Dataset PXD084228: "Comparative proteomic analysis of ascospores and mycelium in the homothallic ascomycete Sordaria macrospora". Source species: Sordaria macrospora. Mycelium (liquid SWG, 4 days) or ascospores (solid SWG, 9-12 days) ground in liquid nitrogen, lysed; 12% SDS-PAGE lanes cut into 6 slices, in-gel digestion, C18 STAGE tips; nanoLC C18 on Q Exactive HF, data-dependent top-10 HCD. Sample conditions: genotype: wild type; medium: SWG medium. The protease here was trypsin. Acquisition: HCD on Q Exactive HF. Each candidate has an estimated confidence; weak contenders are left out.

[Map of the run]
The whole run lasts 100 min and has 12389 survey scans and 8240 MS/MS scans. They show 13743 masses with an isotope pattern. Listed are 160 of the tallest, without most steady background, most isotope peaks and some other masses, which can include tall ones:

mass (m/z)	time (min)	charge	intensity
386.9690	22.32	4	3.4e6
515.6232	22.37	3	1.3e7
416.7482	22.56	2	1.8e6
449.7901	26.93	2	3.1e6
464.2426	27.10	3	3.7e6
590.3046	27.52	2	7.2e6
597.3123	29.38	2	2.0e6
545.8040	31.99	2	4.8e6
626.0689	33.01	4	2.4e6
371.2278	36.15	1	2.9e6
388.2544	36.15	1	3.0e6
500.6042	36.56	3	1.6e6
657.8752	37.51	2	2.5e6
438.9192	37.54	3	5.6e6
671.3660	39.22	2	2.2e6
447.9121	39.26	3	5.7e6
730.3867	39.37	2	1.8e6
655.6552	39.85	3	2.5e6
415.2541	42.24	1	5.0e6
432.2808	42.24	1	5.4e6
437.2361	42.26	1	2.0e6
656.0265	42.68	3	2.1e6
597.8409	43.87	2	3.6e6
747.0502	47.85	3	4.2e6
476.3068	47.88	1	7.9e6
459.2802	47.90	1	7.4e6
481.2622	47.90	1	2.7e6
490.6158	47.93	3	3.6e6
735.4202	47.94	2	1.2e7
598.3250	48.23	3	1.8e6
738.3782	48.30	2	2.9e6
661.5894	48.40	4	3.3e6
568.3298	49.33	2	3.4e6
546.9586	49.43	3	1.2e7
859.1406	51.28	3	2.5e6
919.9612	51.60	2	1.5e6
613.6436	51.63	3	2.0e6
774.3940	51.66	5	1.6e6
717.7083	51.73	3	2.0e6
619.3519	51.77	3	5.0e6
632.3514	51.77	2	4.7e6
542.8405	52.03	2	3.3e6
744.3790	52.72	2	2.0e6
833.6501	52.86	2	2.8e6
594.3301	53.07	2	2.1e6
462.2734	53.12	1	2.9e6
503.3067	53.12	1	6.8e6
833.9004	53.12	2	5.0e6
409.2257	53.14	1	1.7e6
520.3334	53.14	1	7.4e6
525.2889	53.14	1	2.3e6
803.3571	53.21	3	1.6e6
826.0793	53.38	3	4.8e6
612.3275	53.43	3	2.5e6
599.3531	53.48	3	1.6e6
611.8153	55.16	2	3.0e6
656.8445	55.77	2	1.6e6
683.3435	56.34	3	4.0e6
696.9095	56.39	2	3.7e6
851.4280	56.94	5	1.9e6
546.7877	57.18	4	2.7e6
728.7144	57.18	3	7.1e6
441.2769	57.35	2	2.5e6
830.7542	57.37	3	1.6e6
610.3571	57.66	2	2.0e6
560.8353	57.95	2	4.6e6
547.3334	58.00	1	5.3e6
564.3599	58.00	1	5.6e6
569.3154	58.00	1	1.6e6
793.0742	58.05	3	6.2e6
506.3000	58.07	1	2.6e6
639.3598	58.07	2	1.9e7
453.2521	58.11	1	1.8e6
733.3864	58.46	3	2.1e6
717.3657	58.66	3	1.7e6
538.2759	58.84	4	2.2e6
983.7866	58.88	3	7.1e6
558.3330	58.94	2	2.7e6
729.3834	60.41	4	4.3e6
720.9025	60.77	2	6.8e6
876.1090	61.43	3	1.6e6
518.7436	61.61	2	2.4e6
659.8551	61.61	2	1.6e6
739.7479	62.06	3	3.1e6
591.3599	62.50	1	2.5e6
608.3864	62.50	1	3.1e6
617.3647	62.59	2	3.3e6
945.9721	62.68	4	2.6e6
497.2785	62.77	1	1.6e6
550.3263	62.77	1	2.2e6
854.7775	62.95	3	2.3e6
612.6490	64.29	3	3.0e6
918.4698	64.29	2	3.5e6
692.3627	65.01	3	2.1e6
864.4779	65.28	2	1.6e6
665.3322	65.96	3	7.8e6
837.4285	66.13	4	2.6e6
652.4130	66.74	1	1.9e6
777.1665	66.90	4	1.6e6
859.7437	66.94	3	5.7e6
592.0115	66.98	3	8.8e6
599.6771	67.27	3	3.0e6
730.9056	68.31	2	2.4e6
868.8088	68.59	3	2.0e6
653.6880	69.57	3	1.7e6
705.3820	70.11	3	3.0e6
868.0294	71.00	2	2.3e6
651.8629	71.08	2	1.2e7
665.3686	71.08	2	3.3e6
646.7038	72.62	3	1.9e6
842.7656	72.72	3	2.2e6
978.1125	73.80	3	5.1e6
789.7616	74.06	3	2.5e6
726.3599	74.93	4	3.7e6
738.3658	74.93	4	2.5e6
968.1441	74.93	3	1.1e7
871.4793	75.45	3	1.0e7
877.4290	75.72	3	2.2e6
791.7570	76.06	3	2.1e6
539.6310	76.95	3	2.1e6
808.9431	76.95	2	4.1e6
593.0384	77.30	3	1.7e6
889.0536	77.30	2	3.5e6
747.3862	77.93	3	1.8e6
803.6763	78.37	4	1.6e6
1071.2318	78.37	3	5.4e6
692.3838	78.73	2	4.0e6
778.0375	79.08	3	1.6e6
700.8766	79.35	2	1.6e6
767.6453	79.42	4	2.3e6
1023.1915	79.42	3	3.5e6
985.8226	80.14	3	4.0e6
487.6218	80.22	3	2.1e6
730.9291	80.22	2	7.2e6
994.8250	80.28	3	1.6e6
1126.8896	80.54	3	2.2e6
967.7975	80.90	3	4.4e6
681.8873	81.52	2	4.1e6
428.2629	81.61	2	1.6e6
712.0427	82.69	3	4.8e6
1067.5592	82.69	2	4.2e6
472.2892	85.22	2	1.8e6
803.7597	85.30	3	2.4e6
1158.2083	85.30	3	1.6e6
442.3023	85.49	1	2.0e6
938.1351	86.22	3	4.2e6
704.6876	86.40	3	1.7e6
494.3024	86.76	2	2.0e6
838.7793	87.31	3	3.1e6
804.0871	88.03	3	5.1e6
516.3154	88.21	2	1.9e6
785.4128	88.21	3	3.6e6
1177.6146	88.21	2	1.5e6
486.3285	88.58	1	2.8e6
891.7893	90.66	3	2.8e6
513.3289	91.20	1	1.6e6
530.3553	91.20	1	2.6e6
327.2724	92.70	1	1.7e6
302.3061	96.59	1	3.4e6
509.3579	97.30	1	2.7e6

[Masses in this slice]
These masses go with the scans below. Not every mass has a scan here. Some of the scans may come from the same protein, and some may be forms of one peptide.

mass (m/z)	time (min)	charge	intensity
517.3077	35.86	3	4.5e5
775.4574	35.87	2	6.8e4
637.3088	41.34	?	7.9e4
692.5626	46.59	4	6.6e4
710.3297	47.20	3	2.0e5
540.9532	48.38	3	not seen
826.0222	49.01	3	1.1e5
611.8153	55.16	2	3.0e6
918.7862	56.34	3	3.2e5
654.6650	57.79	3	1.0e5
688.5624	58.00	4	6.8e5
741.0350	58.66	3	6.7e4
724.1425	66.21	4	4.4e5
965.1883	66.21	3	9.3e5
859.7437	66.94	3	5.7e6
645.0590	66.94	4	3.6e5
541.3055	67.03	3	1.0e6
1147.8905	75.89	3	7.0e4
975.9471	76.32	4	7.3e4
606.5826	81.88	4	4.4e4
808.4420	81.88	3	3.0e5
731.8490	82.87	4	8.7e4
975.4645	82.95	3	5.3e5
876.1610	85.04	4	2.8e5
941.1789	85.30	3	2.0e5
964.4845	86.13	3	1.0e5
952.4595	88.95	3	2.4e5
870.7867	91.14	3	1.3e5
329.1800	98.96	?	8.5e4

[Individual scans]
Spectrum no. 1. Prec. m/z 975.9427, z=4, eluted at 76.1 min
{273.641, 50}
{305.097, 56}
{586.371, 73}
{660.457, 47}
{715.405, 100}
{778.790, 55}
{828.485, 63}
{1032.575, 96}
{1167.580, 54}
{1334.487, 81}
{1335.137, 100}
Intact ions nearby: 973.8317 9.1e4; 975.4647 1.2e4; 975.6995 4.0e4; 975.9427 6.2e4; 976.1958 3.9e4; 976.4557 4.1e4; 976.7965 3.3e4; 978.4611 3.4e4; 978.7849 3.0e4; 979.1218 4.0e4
Explained peaks: [(715.405, "y6"), (1032.575, "y9"), (586.371, "y5"), (828.485, "y7")]
Interpretation: KSDASN(+0.98)LYSEADASM(+15.99)DSLEGFSPMDTTGFIEINAIR selected as M+1
Match probability: 0.25
Alternatives: KSDASNLYSEADASMDSLEGFSPM(+15.99)DTTGFIEINAIR selected as M+2 0.20; KSDASNLYSEADASM(+15.99)DSLEGFSPMDTTGFIEINAIR selected as M+2 0.10; something unlisted 0.45

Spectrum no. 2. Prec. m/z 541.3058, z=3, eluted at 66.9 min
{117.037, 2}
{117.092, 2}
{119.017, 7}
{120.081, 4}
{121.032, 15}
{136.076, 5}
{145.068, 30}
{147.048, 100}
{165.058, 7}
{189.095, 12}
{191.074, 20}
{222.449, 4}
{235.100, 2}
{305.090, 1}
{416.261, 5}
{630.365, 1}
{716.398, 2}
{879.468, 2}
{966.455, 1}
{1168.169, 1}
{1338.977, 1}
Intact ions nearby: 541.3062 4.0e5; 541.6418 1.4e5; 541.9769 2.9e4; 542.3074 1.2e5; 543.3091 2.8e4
Explained peaks: [(136.076, "Imm-Y"), (416.261, "y4"), (120.081, "Imm-F"), (716.398, "y7"), (879.468, "y8"), (630.365, "b6")]
Interpretation: LAFAQVIYSNVAGIR
Match probability: 0.90

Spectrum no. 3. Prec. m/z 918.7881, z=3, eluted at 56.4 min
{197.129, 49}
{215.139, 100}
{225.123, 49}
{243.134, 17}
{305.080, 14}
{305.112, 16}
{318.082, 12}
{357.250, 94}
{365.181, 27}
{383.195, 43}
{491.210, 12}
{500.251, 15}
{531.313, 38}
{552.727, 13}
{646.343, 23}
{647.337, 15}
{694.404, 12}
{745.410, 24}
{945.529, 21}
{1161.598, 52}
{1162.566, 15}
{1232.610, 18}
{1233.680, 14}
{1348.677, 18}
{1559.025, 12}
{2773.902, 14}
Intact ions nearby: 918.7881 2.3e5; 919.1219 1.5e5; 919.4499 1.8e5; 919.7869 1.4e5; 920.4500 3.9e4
Explained peaks: [(215.139, "a2"), (357.250, "y3"), (1161.598, "y11"), (225.123, "b2-H2O"), (383.195, "b4-H2O"), (531.313, "y5"), (745.410, "y7"), (646.343, "y6"), (945.529, "y9"), (243.134, "b2")]
Interpretation: ELGTYGNLRPC(+57.02)NFASESLVDSSPLK
Match probability: 0.90

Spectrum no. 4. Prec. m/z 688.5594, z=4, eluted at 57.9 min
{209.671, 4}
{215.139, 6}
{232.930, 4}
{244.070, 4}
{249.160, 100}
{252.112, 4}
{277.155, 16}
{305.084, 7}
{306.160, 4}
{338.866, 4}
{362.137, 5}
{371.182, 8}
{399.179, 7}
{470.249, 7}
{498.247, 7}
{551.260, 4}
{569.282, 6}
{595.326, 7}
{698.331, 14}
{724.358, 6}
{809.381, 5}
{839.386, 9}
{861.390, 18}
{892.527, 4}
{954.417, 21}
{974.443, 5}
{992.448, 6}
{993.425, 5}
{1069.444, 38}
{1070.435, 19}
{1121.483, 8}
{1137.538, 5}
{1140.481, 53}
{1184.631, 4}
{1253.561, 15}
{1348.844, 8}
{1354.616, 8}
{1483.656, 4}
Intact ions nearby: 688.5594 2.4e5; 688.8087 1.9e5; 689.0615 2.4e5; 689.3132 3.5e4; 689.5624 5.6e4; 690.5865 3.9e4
Explained peaks: [(249.160, "a2"), (1140.481, "y9"), (1069.444, "y8"), (954.417, "y7"), (277.155, "b2"), (1253.561, "y10"), (839.386, "y6"), (1354.616, "y11"), (595.326, "y4"), (399.179, "internal FGGH"), (724.358, "y5"), (215.139, "internal TL"), (1137.538, "b10"), (362.137, "internal MET"), (1483.656, "y12")]
Interpretation: YIFGGHVAEYMETLADDDEERYK
Match probability: 0.99

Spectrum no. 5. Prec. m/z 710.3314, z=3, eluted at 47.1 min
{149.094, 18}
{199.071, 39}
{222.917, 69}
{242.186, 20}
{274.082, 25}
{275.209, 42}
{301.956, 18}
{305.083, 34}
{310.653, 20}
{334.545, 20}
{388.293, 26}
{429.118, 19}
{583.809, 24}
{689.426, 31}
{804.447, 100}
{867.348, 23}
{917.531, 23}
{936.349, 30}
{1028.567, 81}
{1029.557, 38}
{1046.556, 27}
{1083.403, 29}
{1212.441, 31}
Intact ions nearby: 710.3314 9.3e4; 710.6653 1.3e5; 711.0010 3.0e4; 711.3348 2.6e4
Explained peaks: [(804.447, "y7"), (1028.567, "y9-H2O"), (275.209, "y2"), (1029.557, "y9-NH3"), (1212.441, "b10"), (689.426, "y6"), (936.349, "b8-H2O"), (1083.403, "b9"), (1046.556, "y9"), (388.293, "y3"), (917.531, "y8"), (867.348, "b7"), (242.186, "internal LK")]
Interpretation: (+43.01)-FPGFDMESEELDAETLKK
Match probability: 0.35
Alternatives: something unlisted 0.65

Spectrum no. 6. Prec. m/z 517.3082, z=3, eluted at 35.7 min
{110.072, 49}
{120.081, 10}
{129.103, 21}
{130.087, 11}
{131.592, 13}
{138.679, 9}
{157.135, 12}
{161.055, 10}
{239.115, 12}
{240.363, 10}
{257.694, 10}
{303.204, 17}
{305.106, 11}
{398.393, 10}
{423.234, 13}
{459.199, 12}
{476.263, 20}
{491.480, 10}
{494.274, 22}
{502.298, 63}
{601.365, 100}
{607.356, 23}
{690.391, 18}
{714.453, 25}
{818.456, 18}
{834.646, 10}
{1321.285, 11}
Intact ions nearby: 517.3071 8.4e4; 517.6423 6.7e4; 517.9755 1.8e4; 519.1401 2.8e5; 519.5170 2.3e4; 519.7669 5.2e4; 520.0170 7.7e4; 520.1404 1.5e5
Explained peaks: [(601.365, "y6"), (502.298, "y5"), (110.072, "Imm-H"), (714.453, "y7"), (607.356, "b6"), (494.274, "b5"), (129.103, "y1-H2O"), (476.263, "b5-H2O"), (690.391, "b7-H2O"), (818.456, "b8-H2O"), (303.204, "y3"), (423.234, "b4"), (157.135, "a2"), (239.115, "internal HT"), (130.087, "y1-NH3")]
Interpretation: ALHTALTQIVAQGVK
Match probability: 0.99

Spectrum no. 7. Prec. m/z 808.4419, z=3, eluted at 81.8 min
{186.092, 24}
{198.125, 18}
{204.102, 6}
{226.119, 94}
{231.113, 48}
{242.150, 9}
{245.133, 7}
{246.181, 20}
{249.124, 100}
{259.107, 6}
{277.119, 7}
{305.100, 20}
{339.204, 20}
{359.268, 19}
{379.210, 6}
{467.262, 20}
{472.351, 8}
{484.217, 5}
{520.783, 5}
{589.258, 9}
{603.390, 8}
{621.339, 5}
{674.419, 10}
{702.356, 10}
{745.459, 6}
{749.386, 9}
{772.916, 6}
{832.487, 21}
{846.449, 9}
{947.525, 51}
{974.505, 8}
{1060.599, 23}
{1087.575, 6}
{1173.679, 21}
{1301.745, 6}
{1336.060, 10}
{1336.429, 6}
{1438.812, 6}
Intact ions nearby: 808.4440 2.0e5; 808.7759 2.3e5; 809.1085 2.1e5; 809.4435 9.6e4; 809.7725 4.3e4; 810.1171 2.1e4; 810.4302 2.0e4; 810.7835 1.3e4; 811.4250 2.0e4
Explained peaks: [(249.124, "a2"), (226.119, "internal PQ"), (947.525, "y9"), (1060.599, "y10"), (832.487, "y8"), (1173.679, "y11"), (339.204, "internal PQL"), (246.181, "y2"), (467.262, "internal PQLQ"), (359.268, "y3"), (198.125, "internal PQ-CO"), (674.419, "y6"), (242.150, "internal QL"), (472.351, "y4"), (603.390, "y5"), (245.133, "internal ML"), (277.119, "b2"), (1438.812, "y13"), (379.210, "internal HQL"), (745.459, "y7"), (259.107, "b2-H2O"), (1301.745, "y12"), (484.217, "b4-H2O")]
Interpretation: EFPQLQLEHQLIDSAAMLLVK
Match probability: 0.99

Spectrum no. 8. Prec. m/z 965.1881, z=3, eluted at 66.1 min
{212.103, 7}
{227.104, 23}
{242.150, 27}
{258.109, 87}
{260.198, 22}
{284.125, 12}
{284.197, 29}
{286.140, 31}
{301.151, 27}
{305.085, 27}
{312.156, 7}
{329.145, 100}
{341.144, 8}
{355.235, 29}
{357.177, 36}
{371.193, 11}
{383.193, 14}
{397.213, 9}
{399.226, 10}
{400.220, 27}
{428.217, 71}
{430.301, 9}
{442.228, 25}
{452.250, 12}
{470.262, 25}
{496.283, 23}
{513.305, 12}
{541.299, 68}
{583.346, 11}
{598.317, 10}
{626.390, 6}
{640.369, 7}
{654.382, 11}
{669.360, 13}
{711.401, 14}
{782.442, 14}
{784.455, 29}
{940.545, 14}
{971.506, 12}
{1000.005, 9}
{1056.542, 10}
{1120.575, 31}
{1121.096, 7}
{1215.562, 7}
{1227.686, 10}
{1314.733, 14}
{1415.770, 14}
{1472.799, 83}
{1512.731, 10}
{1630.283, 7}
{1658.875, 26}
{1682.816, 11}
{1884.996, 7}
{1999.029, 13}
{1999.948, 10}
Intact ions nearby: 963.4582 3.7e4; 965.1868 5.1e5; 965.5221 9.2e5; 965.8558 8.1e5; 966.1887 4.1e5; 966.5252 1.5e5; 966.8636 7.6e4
Explained peaks: [(329.145, "b4"), (258.109, "b3"), (1472.799, "y14"), (428.217, "b5"), (541.299, "b6"), (357.177, "internal ADAV"), (286.140, "internal DAV"), (1120.575, "y22++"), (355.235, "internal LLGA"), (284.197, "internal AVL"), (784.455, "y7"), (242.150, "internal LGA"), (400.220, "a5"), (301.151, "a4"), (1658.875, "y15"), (227.104, "internal PE"), (260.198, "y2"), (1314.733, "y12"), (782.442, "b9"), (940.545, "y8"), (1415.770, "y13"), (711.401, "b8"), (1999.029, "y19"), (971.506, "y18++"), (513.305, "a6"), (284.125, "internal GPE"), (654.382, "b7"), (1056.542, "y20++"), (1227.686, "y11"), (399.226, "internal DAVL"), (1000.005, "y19++"), (430.301, "y4"), (341.144, "internal GGPE"), (1884.996, "y17"), (212.103, "internal GGP")]
Interpretation: AADAVLLGAIGGPEWGTSSTVRPEQGLLK
Match probability: 0.99

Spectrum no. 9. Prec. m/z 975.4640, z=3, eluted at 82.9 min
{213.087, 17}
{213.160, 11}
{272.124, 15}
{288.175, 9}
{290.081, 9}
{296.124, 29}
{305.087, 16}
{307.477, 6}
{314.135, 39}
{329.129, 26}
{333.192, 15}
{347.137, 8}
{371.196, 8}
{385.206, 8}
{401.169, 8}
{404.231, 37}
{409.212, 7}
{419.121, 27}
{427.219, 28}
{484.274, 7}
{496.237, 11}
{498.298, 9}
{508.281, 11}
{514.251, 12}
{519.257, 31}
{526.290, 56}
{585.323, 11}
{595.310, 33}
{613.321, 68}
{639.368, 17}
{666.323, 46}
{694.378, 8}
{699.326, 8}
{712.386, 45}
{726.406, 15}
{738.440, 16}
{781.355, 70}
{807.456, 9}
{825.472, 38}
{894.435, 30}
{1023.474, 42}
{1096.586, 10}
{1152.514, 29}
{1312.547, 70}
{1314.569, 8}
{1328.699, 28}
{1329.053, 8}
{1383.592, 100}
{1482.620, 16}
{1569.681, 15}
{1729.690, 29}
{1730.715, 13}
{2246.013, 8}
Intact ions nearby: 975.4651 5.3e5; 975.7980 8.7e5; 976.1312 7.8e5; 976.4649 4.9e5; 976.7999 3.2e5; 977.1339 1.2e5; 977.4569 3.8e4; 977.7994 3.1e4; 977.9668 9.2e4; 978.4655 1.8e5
Explained peaks: [(1383.592, "y11"), (1312.547, "y10"), (781.355, "y6"), (613.321, "b6"), (526.290, "internal PDTLV"), (666.323, "y5"), (712.386, "b7"), (1023.474, "y8"), (314.135, "internal PDT"), (825.472, "b8"), (404.231, "y3"), (595.310, "b6-H2O"), (519.257, "y4"), (894.435, "y7"), (296.124, "internal PDT-H2O"), (1152.514, "y9"), (1729.690, "y14"), (427.219, "internal PDTL"), (419.121, "internal C(+57.02)EE"), (329.129, "internal VC(+57.02)S-H2O"), (213.087, "internal PD"), (639.368, "internal PDTLVI"), (1569.681, "y13"), (333.192, "y2"), (272.124, "internal VDG"), (585.323, "a6"), (213.160, "internal LV"), (1096.586, "b11"), (290.081, "internal C(+57.02)E"), (807.456, "b8-H2O"), (401.169, "internal SPDT"), (385.206, "internal IVDG"), (694.378, "b7-H2O"), (347.137, "internal VC(+57.02)S")]
Interpretation: VSPDTLVIVDGVC(+57.02)SVAC(+57.02)EEIDFDAWK
Match probability: 0.99

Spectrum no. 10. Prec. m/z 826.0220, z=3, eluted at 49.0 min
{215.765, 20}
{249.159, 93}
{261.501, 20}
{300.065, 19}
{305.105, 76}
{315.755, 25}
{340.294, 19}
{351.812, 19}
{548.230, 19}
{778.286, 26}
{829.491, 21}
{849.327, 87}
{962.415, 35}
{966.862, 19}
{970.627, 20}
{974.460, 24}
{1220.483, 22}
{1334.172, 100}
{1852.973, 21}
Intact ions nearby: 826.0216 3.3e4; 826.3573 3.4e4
Explained peaks: [(249.159, "a2"), (849.327, "y7"), (962.415, "y8"), (778.286, "y6"), (974.460, "b9"), (548.230, "y4")]
Interpretation: YIFGGHVAEYM(+15.99)ETLADDDEER
Match probability: 0.90

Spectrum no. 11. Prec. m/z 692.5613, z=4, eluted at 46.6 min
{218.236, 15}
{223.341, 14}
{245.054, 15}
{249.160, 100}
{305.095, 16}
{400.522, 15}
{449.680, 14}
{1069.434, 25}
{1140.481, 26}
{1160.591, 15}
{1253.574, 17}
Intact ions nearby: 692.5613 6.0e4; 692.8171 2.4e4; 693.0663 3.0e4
Against scan 4, the neutral mass is about 16.01 Da heavier. Shared peaks include that scan's y8, y9 and y10.
Explained peaks: [(249.160, "a2"), (1140.481, "y9"), (1069.434, "y8"), (1253.574, "y10")]
Interpretation: YIFGGHVAEYM(+15.99)ETLADDDEERYK
Match probability: 0.60
Alternatives: something unlisted 0.40

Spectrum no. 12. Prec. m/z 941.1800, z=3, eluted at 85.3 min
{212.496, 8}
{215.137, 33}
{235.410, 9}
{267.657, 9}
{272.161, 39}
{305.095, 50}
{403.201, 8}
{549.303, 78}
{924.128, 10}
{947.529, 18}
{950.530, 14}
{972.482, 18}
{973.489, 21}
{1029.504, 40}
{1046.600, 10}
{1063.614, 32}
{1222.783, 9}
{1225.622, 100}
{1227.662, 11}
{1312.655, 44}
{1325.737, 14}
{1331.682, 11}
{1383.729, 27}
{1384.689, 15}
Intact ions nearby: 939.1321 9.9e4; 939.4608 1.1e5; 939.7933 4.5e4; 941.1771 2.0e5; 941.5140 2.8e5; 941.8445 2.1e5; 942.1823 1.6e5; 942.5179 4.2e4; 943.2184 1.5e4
Explained peaks: [(1225.622, "y11"), (549.303, "y5"), (1312.655, "y12"), (1029.504, "y9"), (272.161, "b3"), (215.137, "b2"), (1063.614, "b12"), (973.489, "y8 isotope"), (972.482, "y8"), (950.530, "b11"), (1325.737, "b14")]
Interpretation: TLGVGPPGSALLYVIASPVGPYYPTGFK
Match probability: 0.90

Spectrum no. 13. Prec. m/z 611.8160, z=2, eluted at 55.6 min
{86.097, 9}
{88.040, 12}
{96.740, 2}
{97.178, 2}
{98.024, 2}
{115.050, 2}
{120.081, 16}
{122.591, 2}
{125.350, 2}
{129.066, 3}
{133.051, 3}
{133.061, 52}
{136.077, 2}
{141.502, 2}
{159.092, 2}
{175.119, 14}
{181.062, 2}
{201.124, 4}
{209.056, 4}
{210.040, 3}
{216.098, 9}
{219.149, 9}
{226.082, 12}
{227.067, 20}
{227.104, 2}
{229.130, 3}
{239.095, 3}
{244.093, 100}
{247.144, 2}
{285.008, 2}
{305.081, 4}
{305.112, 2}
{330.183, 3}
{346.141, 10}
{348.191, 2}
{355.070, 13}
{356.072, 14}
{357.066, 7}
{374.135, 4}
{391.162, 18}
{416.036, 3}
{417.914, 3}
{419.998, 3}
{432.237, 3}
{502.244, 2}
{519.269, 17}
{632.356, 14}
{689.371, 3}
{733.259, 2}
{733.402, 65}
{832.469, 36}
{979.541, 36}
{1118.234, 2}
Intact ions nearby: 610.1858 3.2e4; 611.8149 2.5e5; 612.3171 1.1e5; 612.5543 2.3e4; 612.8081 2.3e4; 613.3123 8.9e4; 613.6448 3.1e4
Explained peaks: [(244.093, "b2"), (733.402, "y6"), (979.541, "y8"), (832.469, "y7"), (227.067, "b2-NH3"), (391.162, "b3"), (519.269, "y4"), (120.081, "Imm-F"), (632.356, "y5"), (175.119, "y1"), (88.040, "a1"), (226.082, "b2-H2O"), (86.097, "Imm-L/I"), (216.098, "a2"), (219.149, "internal FV-CO"), (201.124, "internal VT"), (374.135, "b3-NH3"), (432.237, "y3"), (229.130, "y2-NH3"), (330.183, "internal FVT-H2O"), (159.092, "Imm-W"), (247.144, "internal FV"), (502.244, "y4-NH3"), (348.191, "internal FVT")]
Interpretation: DQFVTISWAR
Match probability: 0.99

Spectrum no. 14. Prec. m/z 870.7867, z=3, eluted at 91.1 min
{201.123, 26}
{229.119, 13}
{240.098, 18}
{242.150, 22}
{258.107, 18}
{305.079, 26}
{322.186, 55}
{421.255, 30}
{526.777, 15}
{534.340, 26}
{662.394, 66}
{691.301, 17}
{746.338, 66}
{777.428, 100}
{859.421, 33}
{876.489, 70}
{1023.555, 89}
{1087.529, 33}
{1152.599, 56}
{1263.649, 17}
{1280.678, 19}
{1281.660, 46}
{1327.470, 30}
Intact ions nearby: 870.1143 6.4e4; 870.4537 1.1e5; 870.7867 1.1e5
Explained peaks: [(777.428, "y6"), (1023.555, "y8"), (876.489, "y7"), (662.394, "y5"), (746.338, "b7"), (1152.599, "y9"), (322.186, "y2"), (859.421, "b8"), (1087.529, "b10"), (421.255, "y3"), (201.123, "internal LD-CO"), (534.340, "y4"), (242.150, "b3"), (1280.678, "y10"), (240.098, "internal QE-H2O"), (258.107, "internal QE"), (1263.649, "y10-NH3"), (229.119, "internal LD")]
Interpretation: LGAEEM(+15.99)VILDLQQEFVDQIVFR selected as M+2
Match probability: 0.95

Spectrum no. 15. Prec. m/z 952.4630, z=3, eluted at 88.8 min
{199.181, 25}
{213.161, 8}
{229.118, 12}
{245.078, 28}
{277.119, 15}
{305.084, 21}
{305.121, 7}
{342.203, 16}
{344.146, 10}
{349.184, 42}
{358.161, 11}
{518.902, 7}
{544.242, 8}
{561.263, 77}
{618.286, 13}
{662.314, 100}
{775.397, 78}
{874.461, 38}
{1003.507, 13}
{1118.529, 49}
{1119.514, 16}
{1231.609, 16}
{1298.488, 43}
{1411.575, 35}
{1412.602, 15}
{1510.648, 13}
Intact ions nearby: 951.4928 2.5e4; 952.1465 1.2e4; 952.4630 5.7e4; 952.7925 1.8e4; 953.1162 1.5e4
Explained peaks: [(662.314, "y6"), (775.397, "y7"), (561.263, "y5"), (1118.529, "y10"), (1298.488, "b11"), (349.184, "y3"), (874.461, "y8"), (1411.575, "b12"), (245.078, "internal DE"), (1231.609, "y11"), (342.203, "internal LID"), (277.119, "b2"), (1003.507, "y9"), (1510.648, "b13"), (229.118, "internal LD"), (358.161, "internal LDE"), (344.146, "internal DDI"), (213.161, "internal IV"), (544.242, "y5-NH3")]
Interpretation: FEFGLDEETDDIVLIDEVLTPDSSR selected as M+1
Match probability: 0.99

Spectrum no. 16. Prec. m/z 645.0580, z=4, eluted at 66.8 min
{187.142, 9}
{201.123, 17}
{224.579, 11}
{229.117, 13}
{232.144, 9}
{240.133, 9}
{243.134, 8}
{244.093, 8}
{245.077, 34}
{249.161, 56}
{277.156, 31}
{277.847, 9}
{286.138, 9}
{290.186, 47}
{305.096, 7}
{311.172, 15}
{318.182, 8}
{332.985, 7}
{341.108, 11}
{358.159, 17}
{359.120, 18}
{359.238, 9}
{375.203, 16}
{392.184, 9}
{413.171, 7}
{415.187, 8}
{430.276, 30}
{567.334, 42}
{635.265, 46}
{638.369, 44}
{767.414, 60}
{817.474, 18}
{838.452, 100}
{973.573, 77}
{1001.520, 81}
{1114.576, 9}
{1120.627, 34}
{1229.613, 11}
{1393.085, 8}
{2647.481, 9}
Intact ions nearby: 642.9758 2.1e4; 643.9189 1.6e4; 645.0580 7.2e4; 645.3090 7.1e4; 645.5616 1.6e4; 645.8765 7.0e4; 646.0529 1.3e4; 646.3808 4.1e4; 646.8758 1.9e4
Explained peaks: [(838.452, "y8"), (1001.520, "y9"), (767.414, "y7"), (249.161, "a2"), (635.265, "b5"), (638.369, "y6"), (567.334, "y5"), (245.077, "internal ED"), (277.156, "b2"), (430.276, "y4"), (359.120, "internal END"), (201.123, "internal VE-CO"), (358.159, "internal LED"), (375.203, "y7-H2O++"), (311.172, "y6-NH3++"), (229.117, "internal VE"), (341.108, "internal END-H2O"), (1229.613, "y11"), (359.238, "y3"), (286.138, "internal DGL"), (243.134, "internal IE"), (244.093, "internal EN")]
Interpretation: YIENDVEADGLEDLYAEAHAAIR
Match probability: 0.90

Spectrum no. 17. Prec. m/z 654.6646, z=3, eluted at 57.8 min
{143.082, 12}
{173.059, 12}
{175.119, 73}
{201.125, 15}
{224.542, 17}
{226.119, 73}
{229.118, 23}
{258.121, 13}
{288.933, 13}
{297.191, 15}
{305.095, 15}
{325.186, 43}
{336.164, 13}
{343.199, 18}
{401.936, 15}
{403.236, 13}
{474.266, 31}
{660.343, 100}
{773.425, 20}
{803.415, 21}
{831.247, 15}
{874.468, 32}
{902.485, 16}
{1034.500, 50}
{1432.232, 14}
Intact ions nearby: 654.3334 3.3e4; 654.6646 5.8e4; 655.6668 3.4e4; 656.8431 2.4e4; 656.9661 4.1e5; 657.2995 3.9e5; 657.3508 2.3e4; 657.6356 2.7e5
Explained peaks: [(660.343, "y5"), (175.119, "y1"), (226.119, "b3-H2O"), (1034.500, "y8"), (325.186, "b4-H2O"), (874.468, "y7"), (474.266, "y4"), (229.118, "internal LD"), (773.425, "y6"), (343.199, "b4"), (201.125, "internal TV"), (258.121, "internal WA"), (403.236, "y3"), (143.082, "b2")]
Interpretation: AATVVSAEAQC(+57.02)TLWALDR
Match probability: 0.99

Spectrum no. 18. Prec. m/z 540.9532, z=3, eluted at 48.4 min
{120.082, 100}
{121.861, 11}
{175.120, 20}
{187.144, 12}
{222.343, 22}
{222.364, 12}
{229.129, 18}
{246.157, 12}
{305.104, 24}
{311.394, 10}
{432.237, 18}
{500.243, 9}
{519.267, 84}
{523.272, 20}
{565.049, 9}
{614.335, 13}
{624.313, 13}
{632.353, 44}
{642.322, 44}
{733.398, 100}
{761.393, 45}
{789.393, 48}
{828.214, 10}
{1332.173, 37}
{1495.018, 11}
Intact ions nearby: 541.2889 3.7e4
Compared with scan 13, the neutral mass is about 398.22 Da heavier. The peaks in common include that scan's y1, y3, y4, y5 and y6. Shifted by that mass: scan 13's b2 to 642.322 (b5 here), b3 to 789.393 (b6 here).
Explained peaks: [(120.082, "Imm-F"), (733.398, "y6"), (519.267, "y4"), (789.393, "b6"), (761.393, "a6"), (642.322, "b5"), (632.353, "y5"), (175.120, "y1"), (432.237, "y3"), (229.129, "y2-NH3"), (614.335, "y5-H2O"), (624.313, "b5-H2O"), (246.157, "y2")]
Interpretation: ELRDQFVTISWAR
Match probability: 0.99

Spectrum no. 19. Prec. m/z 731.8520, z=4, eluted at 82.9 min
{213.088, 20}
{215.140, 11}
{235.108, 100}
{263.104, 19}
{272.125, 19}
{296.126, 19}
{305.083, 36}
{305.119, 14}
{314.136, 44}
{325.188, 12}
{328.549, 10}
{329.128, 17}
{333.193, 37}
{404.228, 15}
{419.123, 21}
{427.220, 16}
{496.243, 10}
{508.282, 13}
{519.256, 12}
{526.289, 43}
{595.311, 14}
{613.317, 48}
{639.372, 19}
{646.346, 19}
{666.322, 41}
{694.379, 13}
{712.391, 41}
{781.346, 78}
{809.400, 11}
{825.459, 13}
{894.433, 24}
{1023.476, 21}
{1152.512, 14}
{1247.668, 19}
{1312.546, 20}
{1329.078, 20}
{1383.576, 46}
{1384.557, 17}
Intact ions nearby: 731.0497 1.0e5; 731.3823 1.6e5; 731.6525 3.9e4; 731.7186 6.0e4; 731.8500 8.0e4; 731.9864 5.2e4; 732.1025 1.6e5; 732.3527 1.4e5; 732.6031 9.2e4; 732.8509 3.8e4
Same neutral mass as scan 9, in a different charge state and at about the same time. Recurring here: scan 9's y4, y5, y6, y7, y8, y9, y10 and y11.
Explained peaks: [(235.108, "internal DF-CO"), (781.346, "y6"), (613.317, "b6"), (1383.576, "y11"), (314.136, "internal PDT"), (526.289, "internal PDTLV"), (712.391, "b7"), (666.322, "y5"), (333.193, "y2"), (894.433, "y7"), (419.123, "internal C(+57.02)EE"), (1023.476, "y8"), (213.088, "internal PD"), (1312.546, "y10"), (296.126, "internal PDT-H2O"), (639.372, "internal PDTLVI"), (272.125, "internal VDG"), (263.104, "internal DF"), (427.220, "internal PDTL"), (404.228, "y3"), (1152.512, "y9"), (595.311, "b6-H2O"), (825.459, "b8"), (694.379, "b7-H2O"), (519.256, "y4"), (215.140, "internal TL")]
Interpretation: VSPDTLVIVDGVC(+57.02)SVAC(+57.02)EEIDFDAWK
Match probability: 0.99

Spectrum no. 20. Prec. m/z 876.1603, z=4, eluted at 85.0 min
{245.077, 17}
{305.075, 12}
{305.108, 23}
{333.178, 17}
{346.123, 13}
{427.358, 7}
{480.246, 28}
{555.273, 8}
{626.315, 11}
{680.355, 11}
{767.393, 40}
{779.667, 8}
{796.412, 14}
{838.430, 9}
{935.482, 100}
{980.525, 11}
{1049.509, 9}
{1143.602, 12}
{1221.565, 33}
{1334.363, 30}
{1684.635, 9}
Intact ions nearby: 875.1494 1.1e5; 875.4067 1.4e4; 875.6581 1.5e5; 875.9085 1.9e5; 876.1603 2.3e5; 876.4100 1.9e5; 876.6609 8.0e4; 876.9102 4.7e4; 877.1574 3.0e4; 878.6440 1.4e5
Explained peaks: none made
Interpretation: no peptide assigned

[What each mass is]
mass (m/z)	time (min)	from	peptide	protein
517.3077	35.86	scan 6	ALHTALTQIVAQGVK	alanine--glyoxylate transaminase (A0A8S8ZFM6)
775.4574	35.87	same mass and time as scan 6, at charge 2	ALHTALTQIVAQGVK	alanine--glyoxylate transaminase (A0A8S8ZFM6)
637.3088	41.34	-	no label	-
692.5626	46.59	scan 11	YIFGGHVAEYM(+15.99)ETLADDDEERYK (uncertain)	Large ribosomal subunit protein uL18 C-terminal eukaryotes domain-containing protein (A0A8S8ZYM3), if the peptide is right
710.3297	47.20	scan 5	(+43.01)-FPGFDMESEELDAETLKK (only a guess)	Large ribosomal subunit protein uL18 C-terminal eukaryotes domain-containing protein (A0A8S8ZYM3), if the peptide is right
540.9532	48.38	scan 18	ELRDQFVTISWAR	Argininosuccinate synthase (A0A8S9A3T6)
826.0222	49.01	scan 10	YIFGGHVAEYM(+15.99)ETLADDDEER	Large ribosomal subunit protein uL18 C-terminal eukaryotes domain-containing protein (A0A8S8ZYM3)
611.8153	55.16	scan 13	DQFVTISWAR	Argininosuccinate synthase (A0A8S9A3T6)
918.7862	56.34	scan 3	ELGTYGNLRPC(+57.02)NFASESLVDSSPLK	LEU1
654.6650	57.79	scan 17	AATVVSAEAQC(+57.02)TLWALDR	cAMP-dependent protein kinase regulatory subunit (A0A8S9A2G6)
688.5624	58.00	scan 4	YIFGGHVAEYMETLADDDEERYK	Large ribosomal subunit protein uL18 C-terminal eukaryotes domain-containing protein (A0A8S8ZYM3)
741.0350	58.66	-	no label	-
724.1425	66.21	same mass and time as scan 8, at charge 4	AADAVLLGAIGGPEWGTSSTVRPEQGLLK	LEU1
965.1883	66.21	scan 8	AADAVLLGAIGGPEWGTSSTVRPEQGLLK	LEU1
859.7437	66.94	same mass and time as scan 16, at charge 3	YIENDVEADGLEDLYAEAHAAIR	Large ribosomal subunit protein uL18 C-terminal eukaryotes domain-containing protein (A0A8S8ZYM3)
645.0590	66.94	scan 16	YIENDVEADGLEDLYAEAHAAIR	Large ribosomal subunit protein uL18 C-terminal eukaryotes domain-containing protein (A0A8S8ZYM3)
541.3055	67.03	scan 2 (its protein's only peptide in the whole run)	LAFAQVIYSNVAGIR	Survival factor 1 (A0A8S9A091) (rests on one peptide)
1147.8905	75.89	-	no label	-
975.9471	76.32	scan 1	KSDASN(+0.98)LYSEADASM(+15.99)DSLEGFSPMDTTGFIEINAIR selected as M+1 (only a guess)	Argininosuccinate synthase (A0A8S9A3T6), if the peptide is right
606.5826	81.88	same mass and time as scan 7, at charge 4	EFPQLQLEHQLIDSAAMLLVK	LEU1
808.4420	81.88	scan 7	EFPQLQLEHQLIDSAAMLLVK	LEU1
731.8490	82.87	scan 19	VSPDTLVIVDGVC(+57.02)SVAC(+57.02)EEIDFDAWK	alanine--glyoxylate transaminase (A0A8S8ZFM6)
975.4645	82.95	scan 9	VSPDTLVIVDGVC(+57.02)SVAC(+57.02)EEIDFDAWK	alanine--glyoxylate transaminase (A0A8S8ZFM6)
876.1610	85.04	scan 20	no label	-
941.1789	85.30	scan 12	TLGVGPPGSALLYVIASPVGPYYPTGFK	Branched-chain-amino-acid aminotransferase (A0A8S8ZV85)
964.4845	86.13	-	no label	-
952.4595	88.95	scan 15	FEFGLDEETDDIVLIDEVLTPDSSR selected as M+1	Phosphoribosylaminoimidazole-succinocarboxamide synthase (A0A8S8ZIL8)
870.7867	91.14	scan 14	LGAEEM(+15.99)VILDLQQEFVDQIVFR selected as M+2	Argininosuccinate synthase (A0A8S9A3T6)
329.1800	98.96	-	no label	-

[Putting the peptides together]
- Scans 3, 7 and 8: 3 peptides of 3-isopropylmalate dehydrogenase (LEU1, Q6TWC4). These scans cover residues 68-96, 100-124 and 214-234 of its 368 residues.
- Scans 4, 10 and 16: 3 peptides of Large ribosomal subunit protein uL18 C-terminal eukaryotes domain-containing protein (SMACR_05557, A0A8S8ZYM3). These scans cover residues 36-58 and 64-86 of its 136 residues. Scans 5 and 11 may belong here too.
- Scans 6, 9 and 19: 2 peptides of alanine--glyoxylate transaminase (SMACR_02504, A0A8S8ZFM6). These scans cover residues 225-250 and 323-337 of its 447 residues.
- Scans 13, 14 and 18: 3 peptides of Argininosuccinate synthase (SMACR_05724, A0A8S9A3T6). These scans cover residues 59-80 and 311-323 of its 421 residues. Scan 1 may belong here too.